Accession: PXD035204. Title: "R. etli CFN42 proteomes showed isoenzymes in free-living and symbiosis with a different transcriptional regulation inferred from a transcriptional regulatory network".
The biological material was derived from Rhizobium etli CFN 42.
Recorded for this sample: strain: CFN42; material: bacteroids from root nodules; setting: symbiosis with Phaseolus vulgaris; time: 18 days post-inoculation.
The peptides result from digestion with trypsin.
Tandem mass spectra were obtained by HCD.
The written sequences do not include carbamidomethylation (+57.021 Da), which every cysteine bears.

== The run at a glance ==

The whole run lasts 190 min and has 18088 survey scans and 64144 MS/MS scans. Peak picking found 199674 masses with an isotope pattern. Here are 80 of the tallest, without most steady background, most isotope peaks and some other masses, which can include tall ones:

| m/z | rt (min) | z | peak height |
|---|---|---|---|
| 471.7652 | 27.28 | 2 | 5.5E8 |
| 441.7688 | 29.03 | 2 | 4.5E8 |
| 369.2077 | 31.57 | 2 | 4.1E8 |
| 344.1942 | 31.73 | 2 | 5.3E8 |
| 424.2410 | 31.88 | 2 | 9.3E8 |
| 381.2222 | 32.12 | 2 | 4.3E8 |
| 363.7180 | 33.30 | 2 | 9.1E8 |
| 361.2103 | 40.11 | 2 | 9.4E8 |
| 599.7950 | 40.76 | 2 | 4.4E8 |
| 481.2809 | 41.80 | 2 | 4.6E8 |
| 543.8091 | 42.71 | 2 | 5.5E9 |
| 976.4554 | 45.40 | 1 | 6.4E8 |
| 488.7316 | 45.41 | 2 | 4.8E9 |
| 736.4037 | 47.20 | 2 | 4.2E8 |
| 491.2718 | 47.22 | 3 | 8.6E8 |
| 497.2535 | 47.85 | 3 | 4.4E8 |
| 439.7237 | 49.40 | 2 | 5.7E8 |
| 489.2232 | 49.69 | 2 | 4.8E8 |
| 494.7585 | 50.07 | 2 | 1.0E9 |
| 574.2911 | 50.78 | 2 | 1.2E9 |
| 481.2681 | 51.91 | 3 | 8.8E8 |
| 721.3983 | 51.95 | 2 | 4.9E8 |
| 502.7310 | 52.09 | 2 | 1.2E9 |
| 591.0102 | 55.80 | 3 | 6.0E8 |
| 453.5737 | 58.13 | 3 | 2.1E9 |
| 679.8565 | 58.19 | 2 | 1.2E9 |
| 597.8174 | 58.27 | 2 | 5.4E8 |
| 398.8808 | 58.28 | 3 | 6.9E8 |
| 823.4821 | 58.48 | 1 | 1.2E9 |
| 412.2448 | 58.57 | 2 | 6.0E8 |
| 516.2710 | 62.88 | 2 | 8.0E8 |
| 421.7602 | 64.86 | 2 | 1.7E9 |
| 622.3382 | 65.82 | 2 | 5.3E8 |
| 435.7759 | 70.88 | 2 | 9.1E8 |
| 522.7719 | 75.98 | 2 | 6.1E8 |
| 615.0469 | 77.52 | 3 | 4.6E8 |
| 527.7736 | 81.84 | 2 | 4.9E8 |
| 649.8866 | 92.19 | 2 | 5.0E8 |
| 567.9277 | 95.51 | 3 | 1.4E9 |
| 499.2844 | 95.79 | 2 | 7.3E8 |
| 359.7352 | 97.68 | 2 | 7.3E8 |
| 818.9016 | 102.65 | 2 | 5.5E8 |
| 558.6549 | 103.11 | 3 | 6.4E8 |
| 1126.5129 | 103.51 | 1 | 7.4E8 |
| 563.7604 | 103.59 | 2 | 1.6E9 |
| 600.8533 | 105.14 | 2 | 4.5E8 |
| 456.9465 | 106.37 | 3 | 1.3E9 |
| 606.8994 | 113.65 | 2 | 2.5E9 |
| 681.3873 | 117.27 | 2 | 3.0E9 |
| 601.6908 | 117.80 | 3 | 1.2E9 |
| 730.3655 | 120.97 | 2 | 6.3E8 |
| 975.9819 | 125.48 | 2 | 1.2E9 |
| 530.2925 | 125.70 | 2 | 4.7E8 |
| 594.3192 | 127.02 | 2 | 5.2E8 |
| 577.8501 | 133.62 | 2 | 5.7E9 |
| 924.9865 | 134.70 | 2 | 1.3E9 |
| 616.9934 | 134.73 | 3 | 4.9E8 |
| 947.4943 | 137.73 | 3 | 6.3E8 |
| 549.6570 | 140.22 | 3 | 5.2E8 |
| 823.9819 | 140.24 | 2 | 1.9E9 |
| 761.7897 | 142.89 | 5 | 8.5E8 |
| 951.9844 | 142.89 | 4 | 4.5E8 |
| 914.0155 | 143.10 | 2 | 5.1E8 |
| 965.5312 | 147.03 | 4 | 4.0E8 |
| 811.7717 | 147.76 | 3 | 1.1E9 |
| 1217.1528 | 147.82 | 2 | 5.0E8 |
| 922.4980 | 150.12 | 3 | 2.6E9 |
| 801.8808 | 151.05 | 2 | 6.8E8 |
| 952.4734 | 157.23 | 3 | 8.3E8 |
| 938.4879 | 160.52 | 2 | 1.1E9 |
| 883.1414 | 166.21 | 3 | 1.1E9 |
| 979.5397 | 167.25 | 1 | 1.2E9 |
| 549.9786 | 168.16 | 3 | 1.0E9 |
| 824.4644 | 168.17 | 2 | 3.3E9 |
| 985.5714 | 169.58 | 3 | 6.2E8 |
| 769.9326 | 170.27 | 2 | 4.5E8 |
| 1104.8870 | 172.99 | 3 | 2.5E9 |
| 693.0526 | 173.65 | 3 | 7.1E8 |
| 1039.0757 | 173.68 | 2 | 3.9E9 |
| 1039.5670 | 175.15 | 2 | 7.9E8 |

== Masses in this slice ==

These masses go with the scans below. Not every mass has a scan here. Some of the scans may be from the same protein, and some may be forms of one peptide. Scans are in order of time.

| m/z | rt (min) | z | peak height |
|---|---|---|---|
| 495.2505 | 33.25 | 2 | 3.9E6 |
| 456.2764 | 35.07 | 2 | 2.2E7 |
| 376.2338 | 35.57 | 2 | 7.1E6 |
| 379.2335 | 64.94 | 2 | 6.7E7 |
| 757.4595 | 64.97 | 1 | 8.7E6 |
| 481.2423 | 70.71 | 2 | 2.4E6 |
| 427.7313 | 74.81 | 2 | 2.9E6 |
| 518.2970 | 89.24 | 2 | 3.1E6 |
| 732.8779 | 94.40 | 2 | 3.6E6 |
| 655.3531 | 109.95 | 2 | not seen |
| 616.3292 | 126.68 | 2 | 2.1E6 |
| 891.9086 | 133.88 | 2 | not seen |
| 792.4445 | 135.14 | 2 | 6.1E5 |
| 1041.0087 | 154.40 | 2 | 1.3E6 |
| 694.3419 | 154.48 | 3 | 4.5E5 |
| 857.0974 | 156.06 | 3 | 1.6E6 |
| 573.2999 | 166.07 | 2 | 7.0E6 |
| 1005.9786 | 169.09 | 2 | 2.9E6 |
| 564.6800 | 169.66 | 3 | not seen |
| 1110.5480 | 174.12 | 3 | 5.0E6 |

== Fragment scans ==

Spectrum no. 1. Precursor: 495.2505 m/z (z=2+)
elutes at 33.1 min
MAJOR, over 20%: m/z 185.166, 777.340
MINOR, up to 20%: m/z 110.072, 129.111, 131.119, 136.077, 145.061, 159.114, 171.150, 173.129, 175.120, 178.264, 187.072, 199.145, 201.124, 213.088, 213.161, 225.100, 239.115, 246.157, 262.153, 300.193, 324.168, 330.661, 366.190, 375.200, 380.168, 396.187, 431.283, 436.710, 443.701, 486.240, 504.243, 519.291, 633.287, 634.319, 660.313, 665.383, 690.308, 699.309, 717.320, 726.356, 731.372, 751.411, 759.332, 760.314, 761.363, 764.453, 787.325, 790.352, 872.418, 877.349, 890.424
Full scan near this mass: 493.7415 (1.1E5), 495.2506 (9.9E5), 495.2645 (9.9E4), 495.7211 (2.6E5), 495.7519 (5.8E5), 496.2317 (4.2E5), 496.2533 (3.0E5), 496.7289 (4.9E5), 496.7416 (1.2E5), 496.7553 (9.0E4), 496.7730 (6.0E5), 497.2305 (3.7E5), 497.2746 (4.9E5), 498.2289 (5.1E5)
Candidate: VLSGEEEAR
Estimated confidence: near certain
Fragment assignments:
ion	m/z
y1 +R	175.120
y2 +A	246.157
y3 +E	375.200
y4 +E	504.243
y5 +E	633.287
y6 +G	690.308
y7 +S	777.340
y8 +L	890.424
b2 +VL	213.161
b3 +S	300.193
y7-H2O	759.332
y7-NH3	760.314
y7-H2O++	380.168
y8-H2O	872.418
y8-H2O++	436.710
a2	185.166
int. SG	145.061
int. LS-CO	173.129
int. GE	187.072
int. LS	201.124

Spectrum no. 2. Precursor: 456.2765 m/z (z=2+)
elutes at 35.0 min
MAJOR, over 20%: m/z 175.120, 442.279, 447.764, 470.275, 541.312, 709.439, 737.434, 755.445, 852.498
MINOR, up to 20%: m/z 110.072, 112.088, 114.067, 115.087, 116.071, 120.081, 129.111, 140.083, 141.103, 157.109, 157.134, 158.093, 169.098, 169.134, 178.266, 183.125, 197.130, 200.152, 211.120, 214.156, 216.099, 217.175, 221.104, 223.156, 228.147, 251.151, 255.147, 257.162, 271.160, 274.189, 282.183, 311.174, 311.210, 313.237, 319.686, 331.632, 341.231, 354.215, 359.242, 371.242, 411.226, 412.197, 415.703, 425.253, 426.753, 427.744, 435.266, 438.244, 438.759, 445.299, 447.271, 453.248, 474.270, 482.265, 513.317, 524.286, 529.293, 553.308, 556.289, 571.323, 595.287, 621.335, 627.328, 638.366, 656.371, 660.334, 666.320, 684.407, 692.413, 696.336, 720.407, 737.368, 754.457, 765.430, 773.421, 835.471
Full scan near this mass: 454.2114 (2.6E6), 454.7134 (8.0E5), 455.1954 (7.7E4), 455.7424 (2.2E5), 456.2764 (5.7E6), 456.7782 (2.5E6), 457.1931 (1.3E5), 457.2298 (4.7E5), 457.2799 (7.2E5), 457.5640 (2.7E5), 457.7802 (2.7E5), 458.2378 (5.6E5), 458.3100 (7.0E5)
Candidate: RAIEAPVR
Estimated confidence: near certain
Fragment assignments:
ion	m/z
y1 +R	175.120
y2 +V	274.189
y3 +P	371.242
y4 +A	442.279
y5 +E	571.323
y6 +I	684.407
y7 +A	755.445
b2 +RA	228.147
b3 +I	341.231
b4 +E	470.275
b5 +A	541.312
b5++	271.160
b6 +P	638.366
b6++	319.686
b7 +V	737.434
y1-H2O	157.109
y1-NH3	158.093
y2-NH3	257.162
y3-NH3	354.215
y4-NH3	425.253
y5-H2O	553.308
b2-NH3	211.120
b4-NH3	453.248
b5-NH3	524.286
b6-NH3	621.335
b6-NH3++	311.174
b7-NH3	720.407
a2	200.152
a3	313.237
a5	513.317
a7	709.439
p-H2O++	447.271
p-NH3++	447.764
int. AP-CO	141.103
int. AP	169.098
int. PV-CO	169.134
int. PV	197.130
int. IEAP	411.226
immonium R-NH3	112.088

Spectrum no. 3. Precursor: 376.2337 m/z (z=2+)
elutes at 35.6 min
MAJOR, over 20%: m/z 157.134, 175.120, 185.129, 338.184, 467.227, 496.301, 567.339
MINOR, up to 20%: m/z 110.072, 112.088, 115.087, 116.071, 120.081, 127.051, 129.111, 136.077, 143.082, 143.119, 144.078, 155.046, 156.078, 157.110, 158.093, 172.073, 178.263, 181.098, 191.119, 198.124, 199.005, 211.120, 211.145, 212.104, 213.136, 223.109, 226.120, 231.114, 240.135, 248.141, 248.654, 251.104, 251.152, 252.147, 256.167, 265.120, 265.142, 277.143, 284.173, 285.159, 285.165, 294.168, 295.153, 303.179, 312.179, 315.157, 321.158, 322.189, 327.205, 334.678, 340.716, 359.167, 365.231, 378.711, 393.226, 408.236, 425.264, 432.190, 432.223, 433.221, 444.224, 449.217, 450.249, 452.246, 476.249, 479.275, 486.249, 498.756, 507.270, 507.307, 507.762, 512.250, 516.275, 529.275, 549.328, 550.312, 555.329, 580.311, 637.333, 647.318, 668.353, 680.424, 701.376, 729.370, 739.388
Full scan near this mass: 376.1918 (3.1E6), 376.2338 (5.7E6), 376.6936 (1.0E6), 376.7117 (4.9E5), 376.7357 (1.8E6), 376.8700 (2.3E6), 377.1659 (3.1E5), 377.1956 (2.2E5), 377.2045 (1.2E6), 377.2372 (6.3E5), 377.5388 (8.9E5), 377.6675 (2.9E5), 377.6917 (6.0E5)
Candidate: ALAALHR
Estimated confidence: very likely
Fragment assignments:
ion	m/z
y1 +R	175.120
y2 +H	312.179
y3 +L	425.264
y4 +A	496.301
y4++	248.654
y5 +A	567.339
y5++	284.173
y6 +L	680.424
y6++	340.716
b2 +AL	185.129
b3 +A	256.167
b4 +A	327.205
y1-H2O	157.110
y1-NH3	158.093
y2-H2O	294.168
y2-NH3	295.153
y3-NH3	408.236
y4-NH3	479.275
y5-NH3	550.312
a2	157.134
int. AA-CO	115.087
int. AA	143.082
int. LH	251.152
int. ALH	322.189
int. AALH	393.226
immonium H	110.072
immonium R-NH3	112.088

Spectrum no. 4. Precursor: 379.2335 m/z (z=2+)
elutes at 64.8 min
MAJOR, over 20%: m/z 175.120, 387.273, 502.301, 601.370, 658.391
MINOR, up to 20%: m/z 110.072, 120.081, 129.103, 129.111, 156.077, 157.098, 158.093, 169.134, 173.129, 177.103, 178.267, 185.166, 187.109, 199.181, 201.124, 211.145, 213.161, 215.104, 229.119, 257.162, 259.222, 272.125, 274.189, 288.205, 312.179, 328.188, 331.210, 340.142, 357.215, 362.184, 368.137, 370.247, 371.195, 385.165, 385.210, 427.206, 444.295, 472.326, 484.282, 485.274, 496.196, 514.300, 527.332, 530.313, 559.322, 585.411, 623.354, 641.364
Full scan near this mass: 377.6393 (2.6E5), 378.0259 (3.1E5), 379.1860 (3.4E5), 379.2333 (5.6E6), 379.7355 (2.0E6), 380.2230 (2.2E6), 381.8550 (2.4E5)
Candidate: VGVDIVR
Estimated confidence: near certain
Fragment assignments:
ion	m/z
y1 +R	175.120
y2 +V	274.189
y3 +I	387.273
y4 +D	502.301
y5 +V	601.370
y6 +G	658.391
b2 +VG	157.098
b4 +VD	371.195
b5 +I	484.282
y1-NH3	158.093
y2-NH3	257.162
y3-NH3	370.247
y4-NH3	485.274
y6-NH3	641.364
a2	129.103
int. IV-CO	185.166
int. VD-CO	187.109
int. DI-CO	201.124
int. IV	213.161
int. VD	215.104
int. DI	229.119
int. GVD	272.125
int. VDI	328.188
int. GVDI	385.210

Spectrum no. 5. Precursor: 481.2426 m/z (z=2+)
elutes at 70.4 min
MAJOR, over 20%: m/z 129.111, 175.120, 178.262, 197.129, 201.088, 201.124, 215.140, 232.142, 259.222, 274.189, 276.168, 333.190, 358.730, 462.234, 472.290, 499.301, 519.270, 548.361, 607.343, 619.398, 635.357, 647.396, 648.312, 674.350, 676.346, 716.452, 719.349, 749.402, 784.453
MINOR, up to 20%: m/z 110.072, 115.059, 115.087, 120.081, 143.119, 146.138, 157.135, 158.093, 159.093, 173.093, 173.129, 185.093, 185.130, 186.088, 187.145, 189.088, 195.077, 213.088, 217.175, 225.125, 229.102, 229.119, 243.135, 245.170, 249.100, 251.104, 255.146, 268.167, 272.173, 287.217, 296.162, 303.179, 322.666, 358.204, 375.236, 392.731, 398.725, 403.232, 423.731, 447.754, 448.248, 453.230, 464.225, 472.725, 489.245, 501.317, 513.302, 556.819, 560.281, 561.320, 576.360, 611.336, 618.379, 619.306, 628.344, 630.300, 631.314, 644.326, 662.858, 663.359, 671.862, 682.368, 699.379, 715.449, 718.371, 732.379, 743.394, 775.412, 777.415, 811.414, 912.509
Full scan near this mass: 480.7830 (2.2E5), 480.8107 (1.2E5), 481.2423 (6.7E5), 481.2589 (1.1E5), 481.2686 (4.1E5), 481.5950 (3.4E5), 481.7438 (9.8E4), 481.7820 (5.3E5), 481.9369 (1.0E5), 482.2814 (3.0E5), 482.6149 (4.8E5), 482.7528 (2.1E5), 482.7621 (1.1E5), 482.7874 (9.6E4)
Candidate: ELAEWTGR
Estimated confidence: near certain
Fragment assignments:
ion	m/z
y1 +R	175.120
y2 +G	232.142
y3 +T	333.190
y4 +W	519.270
y5 +E	648.312
y6 +A	719.349
b2 +EL	243.135
y1-NH3	158.093
y5-H2O	630.300
b2-H2O	225.125
b3-H2O	296.162
a2	215.140
p-NH3++	472.725
immonium W	159.093

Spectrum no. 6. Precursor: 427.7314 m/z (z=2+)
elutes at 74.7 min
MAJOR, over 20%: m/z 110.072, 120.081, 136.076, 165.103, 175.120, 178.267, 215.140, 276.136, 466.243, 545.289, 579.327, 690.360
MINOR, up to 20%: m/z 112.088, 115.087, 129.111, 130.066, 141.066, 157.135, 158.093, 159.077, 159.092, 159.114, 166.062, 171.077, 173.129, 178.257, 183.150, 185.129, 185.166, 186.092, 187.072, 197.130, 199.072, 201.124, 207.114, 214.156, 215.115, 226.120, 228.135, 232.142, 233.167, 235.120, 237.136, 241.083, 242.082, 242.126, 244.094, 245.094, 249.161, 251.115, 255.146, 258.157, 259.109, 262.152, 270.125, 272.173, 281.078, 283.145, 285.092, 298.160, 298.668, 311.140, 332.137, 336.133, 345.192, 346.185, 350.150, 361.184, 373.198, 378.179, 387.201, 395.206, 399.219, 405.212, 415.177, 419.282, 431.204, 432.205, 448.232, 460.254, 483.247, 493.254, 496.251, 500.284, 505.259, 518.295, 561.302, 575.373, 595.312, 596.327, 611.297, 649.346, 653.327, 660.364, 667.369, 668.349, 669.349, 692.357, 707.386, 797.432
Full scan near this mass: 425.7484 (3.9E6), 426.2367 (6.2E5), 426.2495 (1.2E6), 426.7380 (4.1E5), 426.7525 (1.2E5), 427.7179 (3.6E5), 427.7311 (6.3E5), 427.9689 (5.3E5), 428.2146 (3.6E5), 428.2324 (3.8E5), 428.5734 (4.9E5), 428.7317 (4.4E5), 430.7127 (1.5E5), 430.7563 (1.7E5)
Candidate: FQIAYGR
Estimated confidence: near certain
Fragment assignments:
ion	m/z
y1 +R	175.120
y2 +G	232.142
y3 +Y	395.206
y4 +A	466.243
y5 +I	579.327
y6 +Q	707.386
b2 +FQ	276.136
b4 +IA	460.254
y1-NH3	158.093
y2-NH3	215.115
y3-NH3	378.179
y4-H2O	448.232
y6-NH3	690.360
b2-NH3	259.109
int. IA-CO	157.135
int. IA	185.129
immonium R-NH3	112.088
immonium F	120.081
immonium Y	136.076

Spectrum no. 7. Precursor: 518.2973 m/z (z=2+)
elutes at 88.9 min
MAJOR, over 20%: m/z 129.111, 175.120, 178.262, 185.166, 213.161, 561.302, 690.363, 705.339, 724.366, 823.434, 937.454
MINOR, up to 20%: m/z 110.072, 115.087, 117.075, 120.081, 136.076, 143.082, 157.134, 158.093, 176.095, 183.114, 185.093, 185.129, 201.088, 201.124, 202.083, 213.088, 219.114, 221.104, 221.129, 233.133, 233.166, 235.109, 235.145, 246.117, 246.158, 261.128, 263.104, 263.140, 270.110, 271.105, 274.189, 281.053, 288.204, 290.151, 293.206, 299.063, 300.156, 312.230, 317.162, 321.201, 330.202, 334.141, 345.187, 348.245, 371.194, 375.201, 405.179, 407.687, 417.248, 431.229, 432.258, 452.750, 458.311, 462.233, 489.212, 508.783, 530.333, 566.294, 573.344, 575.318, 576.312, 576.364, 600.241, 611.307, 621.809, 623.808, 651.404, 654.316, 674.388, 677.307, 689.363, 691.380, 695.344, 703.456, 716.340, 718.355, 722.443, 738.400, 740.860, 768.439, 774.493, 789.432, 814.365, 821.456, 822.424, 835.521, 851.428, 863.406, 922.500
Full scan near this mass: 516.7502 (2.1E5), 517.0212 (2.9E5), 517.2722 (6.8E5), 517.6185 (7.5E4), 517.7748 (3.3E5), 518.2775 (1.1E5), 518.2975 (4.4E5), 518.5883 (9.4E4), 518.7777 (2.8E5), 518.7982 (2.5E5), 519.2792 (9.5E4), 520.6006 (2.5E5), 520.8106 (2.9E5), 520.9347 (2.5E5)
Candidate: LVVYEGLSR
Estimated confidence: near certain
Fragment assignments:
ion	m/z
y1 +R	175.120
y4 +GLS	432.258
y5 +E	561.302
y6 +Y	724.366
y7 +V	823.434
y8 +V	922.500
b2 +LV	213.161
b3 +V	312.230
y1-NH3	158.093
y8-H2O++	452.750
a2	185.166
int. EGL	300.156
immonium Y	136.076

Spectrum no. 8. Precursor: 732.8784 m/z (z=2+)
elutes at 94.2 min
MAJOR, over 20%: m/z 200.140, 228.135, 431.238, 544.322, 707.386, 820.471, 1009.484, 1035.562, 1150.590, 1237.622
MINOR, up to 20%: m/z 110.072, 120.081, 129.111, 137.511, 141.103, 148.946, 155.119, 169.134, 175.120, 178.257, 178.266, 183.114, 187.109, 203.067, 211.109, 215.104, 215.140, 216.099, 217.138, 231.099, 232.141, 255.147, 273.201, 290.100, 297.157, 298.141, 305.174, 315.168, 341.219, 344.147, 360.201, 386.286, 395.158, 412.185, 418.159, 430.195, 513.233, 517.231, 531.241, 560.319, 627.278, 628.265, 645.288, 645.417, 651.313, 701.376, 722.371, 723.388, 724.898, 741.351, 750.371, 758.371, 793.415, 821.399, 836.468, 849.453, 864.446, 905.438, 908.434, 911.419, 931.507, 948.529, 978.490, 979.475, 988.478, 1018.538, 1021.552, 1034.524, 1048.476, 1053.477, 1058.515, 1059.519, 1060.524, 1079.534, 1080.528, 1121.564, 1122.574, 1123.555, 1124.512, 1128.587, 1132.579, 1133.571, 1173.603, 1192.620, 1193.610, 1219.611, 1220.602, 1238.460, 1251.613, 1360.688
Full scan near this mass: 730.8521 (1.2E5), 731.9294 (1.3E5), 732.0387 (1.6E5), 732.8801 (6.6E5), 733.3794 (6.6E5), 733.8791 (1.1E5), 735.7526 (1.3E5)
Candidate: NLSDSQLYIAQGR
Estimated confidence: near certain
Fragment assignments:
ion	m/z
y1 +R	175.120
y2 +G	232.141
y3 +Q	360.201
y4 +A	431.238
y5 +I	544.322
y6 +Y	707.386
y7 +L	820.471
y8 +Q	948.529
y9 +S	1035.562
y10 +D	1150.590
y11 +S	1237.622
b2 +NL	228.135
b3 +S	315.168
b4 +D	430.195
b5 +S	517.231
b6 +Q	645.288
b7 +L	758.371
b9 +YI	1034.524
y8-NH3	931.507
y9-NH3	1018.538
y10-H2O	1132.579
y10-NH3	1133.571
y11-H2O	1219.611
y11-NH3	1220.602
b2-NH3	211.109
b3-H2O	297.157
b3-NH3	298.141
b4-H2O	412.185
b6-H2O	627.278
b6-NH3	628.265
b7-NH3	741.351
a2	200.140
int. SD	203.067
int. SQ	216.099
int. SDS	290.100
int. SDSQ	418.159

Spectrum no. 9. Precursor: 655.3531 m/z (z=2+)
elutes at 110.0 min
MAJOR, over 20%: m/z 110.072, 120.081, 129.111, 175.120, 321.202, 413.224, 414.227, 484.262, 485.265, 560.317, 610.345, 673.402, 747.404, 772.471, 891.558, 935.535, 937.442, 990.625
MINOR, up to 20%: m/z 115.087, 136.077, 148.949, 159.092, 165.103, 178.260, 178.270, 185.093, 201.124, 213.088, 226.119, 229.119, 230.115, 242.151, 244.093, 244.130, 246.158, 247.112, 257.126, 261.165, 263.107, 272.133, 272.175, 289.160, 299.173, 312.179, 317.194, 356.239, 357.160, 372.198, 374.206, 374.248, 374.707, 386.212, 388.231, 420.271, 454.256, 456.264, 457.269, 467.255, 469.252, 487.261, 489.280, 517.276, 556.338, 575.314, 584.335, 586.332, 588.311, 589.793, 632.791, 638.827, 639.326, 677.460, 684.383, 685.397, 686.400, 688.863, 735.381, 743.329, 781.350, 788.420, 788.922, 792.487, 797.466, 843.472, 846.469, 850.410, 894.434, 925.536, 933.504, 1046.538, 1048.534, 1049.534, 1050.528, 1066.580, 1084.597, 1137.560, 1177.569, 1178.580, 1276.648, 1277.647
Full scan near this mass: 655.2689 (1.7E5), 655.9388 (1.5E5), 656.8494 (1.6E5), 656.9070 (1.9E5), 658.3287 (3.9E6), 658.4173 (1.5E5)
Candidate: AATMYVLATAAAR
Estimated confidence: near certain
Fragment assignments:
ion	m/z
y1 +R	175.120
y2 +A	246.158
y3 +A	317.194
y4 +A	388.231
y5 +T	489.280
y6 +A	560.317
y7 +L	673.402
y8 +V	772.471
y9 +Y	935.535
y10 +M	1066.580
b3 +AAT	244.130
y11-H2O++	575.314
b3-H2O	226.119
b4-H2O	357.160
b11-H2O	1046.538
a2	115.087
immonium Y	136.077

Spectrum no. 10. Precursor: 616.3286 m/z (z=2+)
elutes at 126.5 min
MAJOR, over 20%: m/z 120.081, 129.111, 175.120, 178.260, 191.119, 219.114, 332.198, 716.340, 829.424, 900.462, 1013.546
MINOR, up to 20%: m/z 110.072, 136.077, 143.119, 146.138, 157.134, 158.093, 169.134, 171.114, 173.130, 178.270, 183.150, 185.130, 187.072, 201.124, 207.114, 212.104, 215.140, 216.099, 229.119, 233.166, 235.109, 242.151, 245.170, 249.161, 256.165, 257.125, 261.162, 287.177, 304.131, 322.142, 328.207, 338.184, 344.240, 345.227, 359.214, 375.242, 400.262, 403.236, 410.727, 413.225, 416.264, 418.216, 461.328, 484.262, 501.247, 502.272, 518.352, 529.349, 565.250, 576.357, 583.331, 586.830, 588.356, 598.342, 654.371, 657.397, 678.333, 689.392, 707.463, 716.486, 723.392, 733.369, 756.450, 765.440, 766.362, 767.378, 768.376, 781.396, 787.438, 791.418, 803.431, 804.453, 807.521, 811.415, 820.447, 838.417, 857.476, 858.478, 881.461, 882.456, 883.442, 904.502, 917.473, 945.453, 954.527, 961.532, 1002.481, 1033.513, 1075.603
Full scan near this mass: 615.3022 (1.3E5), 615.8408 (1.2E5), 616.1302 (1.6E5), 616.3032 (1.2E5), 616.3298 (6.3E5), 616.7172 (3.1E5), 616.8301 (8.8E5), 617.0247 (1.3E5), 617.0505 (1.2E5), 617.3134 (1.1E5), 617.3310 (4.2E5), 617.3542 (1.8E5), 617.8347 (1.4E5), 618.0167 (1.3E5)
Candidate: AFIALTNYYR
Estimated confidence: near certain
Fragment assignments:
ion	m/z
y1 +R	175.120
y2 +Y	338.184
y3 +Y	501.247
y5 +TN	716.340
y6 +L	829.424
y7 +A	900.462
y8 +I	1013.546
b2 +AF	219.114
b3 +I	332.198
b4 +A	403.236
y1-NH3	158.093
y6-H2O	811.415
y7-H2O	882.456
y7-NH3	883.442
a2	191.119
a4	375.242
int. IA-CO	157.134
int. IA	185.130
int. LT	215.140
int. TN	216.099
int. FI-CO	233.166
int. FI	261.162
immonium F	120.081
immonium Y	136.077

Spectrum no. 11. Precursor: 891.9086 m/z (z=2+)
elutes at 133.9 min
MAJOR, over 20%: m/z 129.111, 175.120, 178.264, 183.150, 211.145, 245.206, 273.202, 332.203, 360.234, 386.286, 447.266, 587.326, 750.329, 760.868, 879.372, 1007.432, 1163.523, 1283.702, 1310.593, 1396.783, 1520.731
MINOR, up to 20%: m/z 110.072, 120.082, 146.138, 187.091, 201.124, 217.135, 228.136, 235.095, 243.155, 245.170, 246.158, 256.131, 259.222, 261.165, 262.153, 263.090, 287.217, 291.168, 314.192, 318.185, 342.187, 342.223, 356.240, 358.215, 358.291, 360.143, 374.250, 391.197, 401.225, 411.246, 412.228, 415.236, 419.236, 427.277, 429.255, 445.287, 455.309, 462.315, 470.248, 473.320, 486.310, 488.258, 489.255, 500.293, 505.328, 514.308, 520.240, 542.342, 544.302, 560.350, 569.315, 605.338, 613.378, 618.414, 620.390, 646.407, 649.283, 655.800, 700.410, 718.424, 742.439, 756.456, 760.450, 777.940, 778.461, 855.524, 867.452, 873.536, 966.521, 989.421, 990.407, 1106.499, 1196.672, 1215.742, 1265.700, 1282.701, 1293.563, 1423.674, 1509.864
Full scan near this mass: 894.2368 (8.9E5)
Candidate: MMPLFGVQETEEESR
Estimated confidence: near certain
Fragment assignments:
ion	m/z
y1 +R	175.120
y2 +S	262.153
y3 +E	391.197
y4 +E	520.240
y5 +E	649.283
y6 +T	750.329
y7 +E	879.372
y8 +Q	1007.432
y9 +V	1106.499
y10 +G	1163.523
y11 +F	1310.593
y11++	655.800
y12 +L	1423.674
y13 +P	1520.731
y13++	760.868
b2 +MM	263.090
b3 +P	360.143
y8-H2O	989.421
y8-NH3	990.407
y11-NH3	1293.563
a2	235.095
int. LFG	318.185
int. MPL	342.187
int. PLF	358.215
int. PLFG	415.236
int. MPLF	489.255
int. PLFGV	514.308
immonium F	120.082

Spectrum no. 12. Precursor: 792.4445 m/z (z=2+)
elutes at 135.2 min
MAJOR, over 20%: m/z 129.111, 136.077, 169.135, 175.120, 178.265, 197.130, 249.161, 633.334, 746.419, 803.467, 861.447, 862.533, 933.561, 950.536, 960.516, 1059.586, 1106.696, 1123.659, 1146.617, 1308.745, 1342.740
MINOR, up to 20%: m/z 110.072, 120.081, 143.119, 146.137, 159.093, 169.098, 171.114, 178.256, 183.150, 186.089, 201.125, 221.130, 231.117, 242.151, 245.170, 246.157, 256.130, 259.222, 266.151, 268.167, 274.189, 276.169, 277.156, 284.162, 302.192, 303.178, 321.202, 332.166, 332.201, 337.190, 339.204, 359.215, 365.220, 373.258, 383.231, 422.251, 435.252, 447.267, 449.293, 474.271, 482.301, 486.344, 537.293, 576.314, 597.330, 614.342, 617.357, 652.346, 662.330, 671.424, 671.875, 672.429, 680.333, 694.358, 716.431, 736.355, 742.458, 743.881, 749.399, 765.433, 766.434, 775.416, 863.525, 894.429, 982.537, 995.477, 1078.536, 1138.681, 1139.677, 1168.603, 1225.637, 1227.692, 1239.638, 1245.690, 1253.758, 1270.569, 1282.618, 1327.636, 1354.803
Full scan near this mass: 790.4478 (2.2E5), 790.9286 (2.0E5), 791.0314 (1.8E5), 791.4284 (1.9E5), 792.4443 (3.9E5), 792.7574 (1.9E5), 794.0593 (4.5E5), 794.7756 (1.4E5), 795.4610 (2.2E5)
Candidate: GIAPVSVVDIGSNSIR
Estimated confidence: near certain
Fragment assignments:
ion	m/z
y1 +R	175.120
y5	576.314
y6 +G	633.334
y7 +I	746.419
y8 +D	861.447
y9 +V	960.516
y10 +V	1059.586
y11 +S	1146.617
y12 +V	1245.690
y13 +P	1342.740
y13++	671.875
b2 +GI	171.114
b3 +A	242.151
b4 +P	339.204
y12-H2O++	614.342
a2	143.119
int. PVS-H2O	266.151
int. APV	268.167
int. PVS	284.162
int. PVSV	383.231
int. PVSVV	482.301
int. PVSVVD	597.330

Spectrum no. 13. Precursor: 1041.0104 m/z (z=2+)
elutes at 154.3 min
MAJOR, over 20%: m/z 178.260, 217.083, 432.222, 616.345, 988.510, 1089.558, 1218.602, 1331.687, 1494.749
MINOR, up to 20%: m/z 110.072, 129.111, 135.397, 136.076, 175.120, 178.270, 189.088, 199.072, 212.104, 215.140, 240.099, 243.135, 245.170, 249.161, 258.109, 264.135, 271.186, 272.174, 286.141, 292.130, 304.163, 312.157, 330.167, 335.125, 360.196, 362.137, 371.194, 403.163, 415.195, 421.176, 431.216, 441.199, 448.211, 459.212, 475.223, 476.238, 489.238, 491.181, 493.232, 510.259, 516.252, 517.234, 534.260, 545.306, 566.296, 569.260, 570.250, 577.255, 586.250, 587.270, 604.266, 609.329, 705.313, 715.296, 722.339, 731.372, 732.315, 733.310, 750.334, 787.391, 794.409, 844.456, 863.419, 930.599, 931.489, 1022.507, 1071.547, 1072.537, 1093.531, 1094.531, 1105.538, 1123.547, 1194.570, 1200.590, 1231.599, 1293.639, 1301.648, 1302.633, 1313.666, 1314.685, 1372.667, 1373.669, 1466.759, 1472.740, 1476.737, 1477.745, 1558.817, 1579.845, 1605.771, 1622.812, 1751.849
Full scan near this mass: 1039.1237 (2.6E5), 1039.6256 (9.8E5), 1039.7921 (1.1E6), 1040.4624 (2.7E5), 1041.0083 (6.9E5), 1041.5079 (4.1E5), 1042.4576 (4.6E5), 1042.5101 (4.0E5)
Candidate: SELEQYIETGSLDAIQER
Estimated confidence: near certain
Fragment assignments:
ion	m/z
y1 +R	175.120
y2 +E	304.163
y3 +Q	432.222
y4 +I	545.306
y5 +A	616.345
y6 +D	731.372
y7 +L	844.456
y8 +S	931.489
y9 +G	988.510
y10 +T	1089.558
y11 +E	1218.602
y12 +I	1331.687
y13 +Y	1494.749
y14 +Q	1622.812
y15 +E	1751.849
b2 +SE	217.083
b3 +L	330.167
b4 +E	459.212
b5 +Q	587.270
b6 +Y	750.334
b7 +I	863.419
y3-NH3	415.195
y10-H2O	1071.547
y10-NH3	1072.537
y11-H2O	1200.590
y12-H2O	1313.666
y13-H2O	1476.737
y14-NH3	1605.771
b2-H2O	199.072
b3-H2O	312.157
b4-H2O	441.199
b5-H2O	569.260
b6-NH3	733.310
a2	189.088
a4	431.216
a6	722.339
int. EL-CO	215.140
int. EQ-H2O	240.099
int. EL	243.135
int. EQ	258.109
int. QY-CO	264.135
int. QY	292.130
int. LEQ	371.194
int. EQY-H2O	403.163
int. EQY	421.176
int. LEQY	534.260
immonium Y	136.076
y13-H2O iso1	1477.745

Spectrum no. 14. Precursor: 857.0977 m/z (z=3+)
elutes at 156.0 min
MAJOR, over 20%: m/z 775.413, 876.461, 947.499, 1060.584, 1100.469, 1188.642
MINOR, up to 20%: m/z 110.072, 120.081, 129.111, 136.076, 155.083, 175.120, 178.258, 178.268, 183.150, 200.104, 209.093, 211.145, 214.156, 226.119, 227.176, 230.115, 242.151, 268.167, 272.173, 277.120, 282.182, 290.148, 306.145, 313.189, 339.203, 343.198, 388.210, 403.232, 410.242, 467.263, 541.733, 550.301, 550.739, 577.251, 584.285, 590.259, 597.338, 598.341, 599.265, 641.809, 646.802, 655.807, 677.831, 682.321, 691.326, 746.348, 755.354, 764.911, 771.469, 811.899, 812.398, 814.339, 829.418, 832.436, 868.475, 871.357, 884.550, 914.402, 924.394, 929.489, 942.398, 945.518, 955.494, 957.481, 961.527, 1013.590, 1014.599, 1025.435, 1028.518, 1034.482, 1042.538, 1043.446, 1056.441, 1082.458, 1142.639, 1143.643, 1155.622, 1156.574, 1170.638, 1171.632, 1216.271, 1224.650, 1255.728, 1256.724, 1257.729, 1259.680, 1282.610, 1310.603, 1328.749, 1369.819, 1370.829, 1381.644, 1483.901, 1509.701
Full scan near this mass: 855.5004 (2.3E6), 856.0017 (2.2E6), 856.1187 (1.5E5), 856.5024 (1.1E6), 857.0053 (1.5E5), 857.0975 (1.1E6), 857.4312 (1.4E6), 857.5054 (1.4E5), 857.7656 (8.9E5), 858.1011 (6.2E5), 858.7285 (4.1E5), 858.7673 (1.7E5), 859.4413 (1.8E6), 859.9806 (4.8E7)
Candidate: FEGLHDDGATGPLAQIATPQFIDR
Estimated confidence: near certain
Fragment assignments:
ion	m/z
y1 +R	175.120
y2 +D	290.148
y3 +I	403.232
y4 +F	550.301
y6 +PQ	775.413
y6++	388.210
y7 +T	876.461
y8 +A	947.499
y9 +I	1060.584
y10 +Q	1188.642
y11 +A	1259.680
b2 +FE	277.120
b5 +GLH	584.285
b7 +DD	814.339
b8 +G	871.357
b9 +A	942.398
b10 +T	1043.446
b11 +G	1100.469
b11++	550.739
b12++ +P	599.265
b13 +L	1310.603
b13++	655.807
b14 +A	1381.644
b14++	691.326
b15 +Q	1509.701
b15++	755.354
b16++ +I	811.899
y8-H2O	929.489
y10-H2O	1170.638
b9-H2O	924.394
b10-H2O	1025.435
b11-H2O	1082.458
b11-H2O++	541.733
b12-H2O++	590.259
b13-H2O++	646.802
b14-H2O++	682.321
b15-H2O++	746.348
a3	306.145
a9	914.402
a13	1282.610
int. GP	155.083
int. PL-CO	183.150
int. AQ	200.104
int. PL	211.145
int. QI-CO	214.156
int. PQ	226.119
int. GAT	230.115
int. QI	242.151
int. GPL	268.167
int. PLA	282.182
int. LAQ	313.189
int. GPLA	339.203
int. PLAQ	410.242
immonium H	110.072
immonium F	120.081
b16++ iso1	812.398

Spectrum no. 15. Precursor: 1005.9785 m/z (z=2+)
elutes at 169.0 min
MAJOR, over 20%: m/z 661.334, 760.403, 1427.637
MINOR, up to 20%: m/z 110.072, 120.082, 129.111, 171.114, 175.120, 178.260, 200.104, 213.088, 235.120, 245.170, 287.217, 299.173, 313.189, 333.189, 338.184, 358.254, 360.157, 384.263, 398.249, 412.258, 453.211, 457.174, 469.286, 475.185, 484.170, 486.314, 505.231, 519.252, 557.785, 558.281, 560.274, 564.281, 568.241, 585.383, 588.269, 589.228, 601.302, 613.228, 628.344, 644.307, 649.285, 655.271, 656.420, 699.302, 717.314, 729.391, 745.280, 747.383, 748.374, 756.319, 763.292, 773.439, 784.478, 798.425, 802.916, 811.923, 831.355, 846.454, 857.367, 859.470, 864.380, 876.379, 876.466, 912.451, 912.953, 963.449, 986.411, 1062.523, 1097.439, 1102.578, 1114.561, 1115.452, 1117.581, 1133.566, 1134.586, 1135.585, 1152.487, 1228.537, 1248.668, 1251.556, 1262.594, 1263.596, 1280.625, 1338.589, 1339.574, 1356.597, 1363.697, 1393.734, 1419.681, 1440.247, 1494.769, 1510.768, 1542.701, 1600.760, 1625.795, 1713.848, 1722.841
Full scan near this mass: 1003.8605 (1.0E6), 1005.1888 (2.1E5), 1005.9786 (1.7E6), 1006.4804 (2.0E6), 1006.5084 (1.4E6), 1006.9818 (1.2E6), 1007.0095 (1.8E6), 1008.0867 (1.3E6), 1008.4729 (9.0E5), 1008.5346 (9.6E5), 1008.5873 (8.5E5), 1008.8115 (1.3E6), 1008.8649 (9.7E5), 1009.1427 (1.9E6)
Candidate: SSNPDFDLEFVVPPEYR
Estimated confidence: near certain
Fragment assignments:
ion	m/z
y1 +R	175.120
y2 +Y	338.184
y4 +PE	564.281
y5 +P	661.334
y6 +V	760.403
y7 +V	859.470
y9 +EF	1135.585
y10 +L	1248.668
y11 +D	1363.697
y12 +F	1510.768
y13 +D	1625.795
y14 +P	1722.841
b7	763.292
b8 +L	876.379
b10 +EF	1152.487
b11 +V	1251.556
y5-NH3	644.307
y9-H2O	1117.581
b5-NH3	484.170
b7-H2O	745.280
int. PD	213.088
int. PDF	360.157
int. PDFD	475.185
int. FDLE	505.231
int. PDFDL	588.269
int. PDFDLE	717.314
immonium F	120.082

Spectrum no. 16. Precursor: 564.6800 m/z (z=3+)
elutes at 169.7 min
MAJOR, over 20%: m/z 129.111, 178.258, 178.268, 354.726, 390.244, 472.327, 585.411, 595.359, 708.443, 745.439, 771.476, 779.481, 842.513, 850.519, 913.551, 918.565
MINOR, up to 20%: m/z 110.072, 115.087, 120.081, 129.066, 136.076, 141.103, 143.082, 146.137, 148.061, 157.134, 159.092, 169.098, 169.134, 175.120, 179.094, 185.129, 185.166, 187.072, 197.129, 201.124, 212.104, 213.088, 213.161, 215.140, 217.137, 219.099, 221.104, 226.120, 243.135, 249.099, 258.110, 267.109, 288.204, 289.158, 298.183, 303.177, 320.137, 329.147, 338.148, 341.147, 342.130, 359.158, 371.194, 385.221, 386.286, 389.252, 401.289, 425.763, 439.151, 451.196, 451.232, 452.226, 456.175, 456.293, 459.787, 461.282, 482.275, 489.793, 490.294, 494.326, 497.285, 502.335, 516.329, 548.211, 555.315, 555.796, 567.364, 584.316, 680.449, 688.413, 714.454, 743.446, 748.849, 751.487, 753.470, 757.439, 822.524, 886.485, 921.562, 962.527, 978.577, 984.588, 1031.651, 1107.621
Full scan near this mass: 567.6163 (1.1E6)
Candidate: RLDPLLAAAGELAILR
Estimated confidence: near certain
Fragment assignments:
ion	m/z
y1 +R	175.120
y2 +L	288.204
y3 +I	401.289
y4 +A	472.327
y5 +L	585.411
y6 +E	714.454
y7 +G	771.476
y8 +A	842.513
y9 +A	913.551
y10 +A	984.588
b3 +RLD	385.221
b4 +P	482.275
b5 +L	595.359
b5++	298.183
b6 +L	708.443
b6++	354.726
b7 +A	779.481
b7++	390.244
b8 +A	850.519
b8++	425.763
b9 +A	921.562
b9++	461.282
b10 +G	978.577
b10++	489.793
b11 +E	1107.621
y7-H2O	753.470
a5	567.364
a6	680.449
a7	751.487
a8	822.524
int. AA-CO	115.087
int. AG	129.066
int. AA	143.082
int. LA-CO	157.134
int. LA	185.129
int. GE	187.072
int. DP	213.088
int. EL-CO	215.140
int. EL	243.135
int. AGE	258.110
int. AAGE	329.147
int. AGEL	371.194
b10++ iso1	490.294

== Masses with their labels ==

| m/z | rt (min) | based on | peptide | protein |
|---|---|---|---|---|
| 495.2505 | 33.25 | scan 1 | VLSGEEEAR | ppx2 |
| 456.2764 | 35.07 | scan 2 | RAIEAPVR | groEL2 |
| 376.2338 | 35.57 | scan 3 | ALAALHR | ppx2 |
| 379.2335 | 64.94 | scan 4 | VGVDIVR | groEL2 |
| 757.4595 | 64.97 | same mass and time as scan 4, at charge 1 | VGVDIVR | groEL2 |
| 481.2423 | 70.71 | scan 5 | ELAEWTGR | ppx2 |
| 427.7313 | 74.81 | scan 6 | FQIAYGR | repBa1 |
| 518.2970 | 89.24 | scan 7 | LVVYEGLSR | ppx2 |
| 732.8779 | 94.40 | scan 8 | NLSDSQLYIAQGR | repBa1 |
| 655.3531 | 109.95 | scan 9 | AATMYVLATAAAR | ppx2 |
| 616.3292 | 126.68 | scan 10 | AFIALTNYYR | ppx2 |
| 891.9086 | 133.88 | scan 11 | MMPLFGVQETEEESR | ppx2 |
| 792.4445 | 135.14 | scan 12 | GIAPVSVVDIGSNSIR | ppx2 |
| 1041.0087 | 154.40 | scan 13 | SELEQYIETGSLDAIQER | Probable aldoketo reductase protein (Q2K1Z9) |
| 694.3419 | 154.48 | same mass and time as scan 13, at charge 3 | SELEQYIETGSLDAIQER | Probable aldoketo reductase protein (Q2K1Z9) |
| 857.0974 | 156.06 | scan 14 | FEGLHDDGATGPLAQIATPQFIDR | ppx2 |
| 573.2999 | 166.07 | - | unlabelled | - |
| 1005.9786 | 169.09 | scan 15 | SSNPDFDLEFVVPPEYR | ppx2 |
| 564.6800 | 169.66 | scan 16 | RLDPLLAAAGELAILR | ppx2 |
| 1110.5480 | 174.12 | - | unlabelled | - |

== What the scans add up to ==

- Scans 1, 3, 5, 7, 9, 10, 11, 12, 14, 15 and 16: 11 peptides of exopolyphosphatase (ppx2, Q2KA41). These scans cover residues 12-36, 68-74, 84-96, 118-126, 312-327, 336-358, 400-433 and 463-479 of its 506 residues.
- Scans 2 and 4: 2 peptides of Chaperonin GroEL 2 (groEL2, Q2KAU2). These scans cover residues 438-452 of its 542 residues.
- Scans 6 and 8: 2 peptides of Plasmid partitioning protein RepBa1 (repBa1, Q2K2R3). These scans cover residues 117-123 and 142-154 of its 335 residues.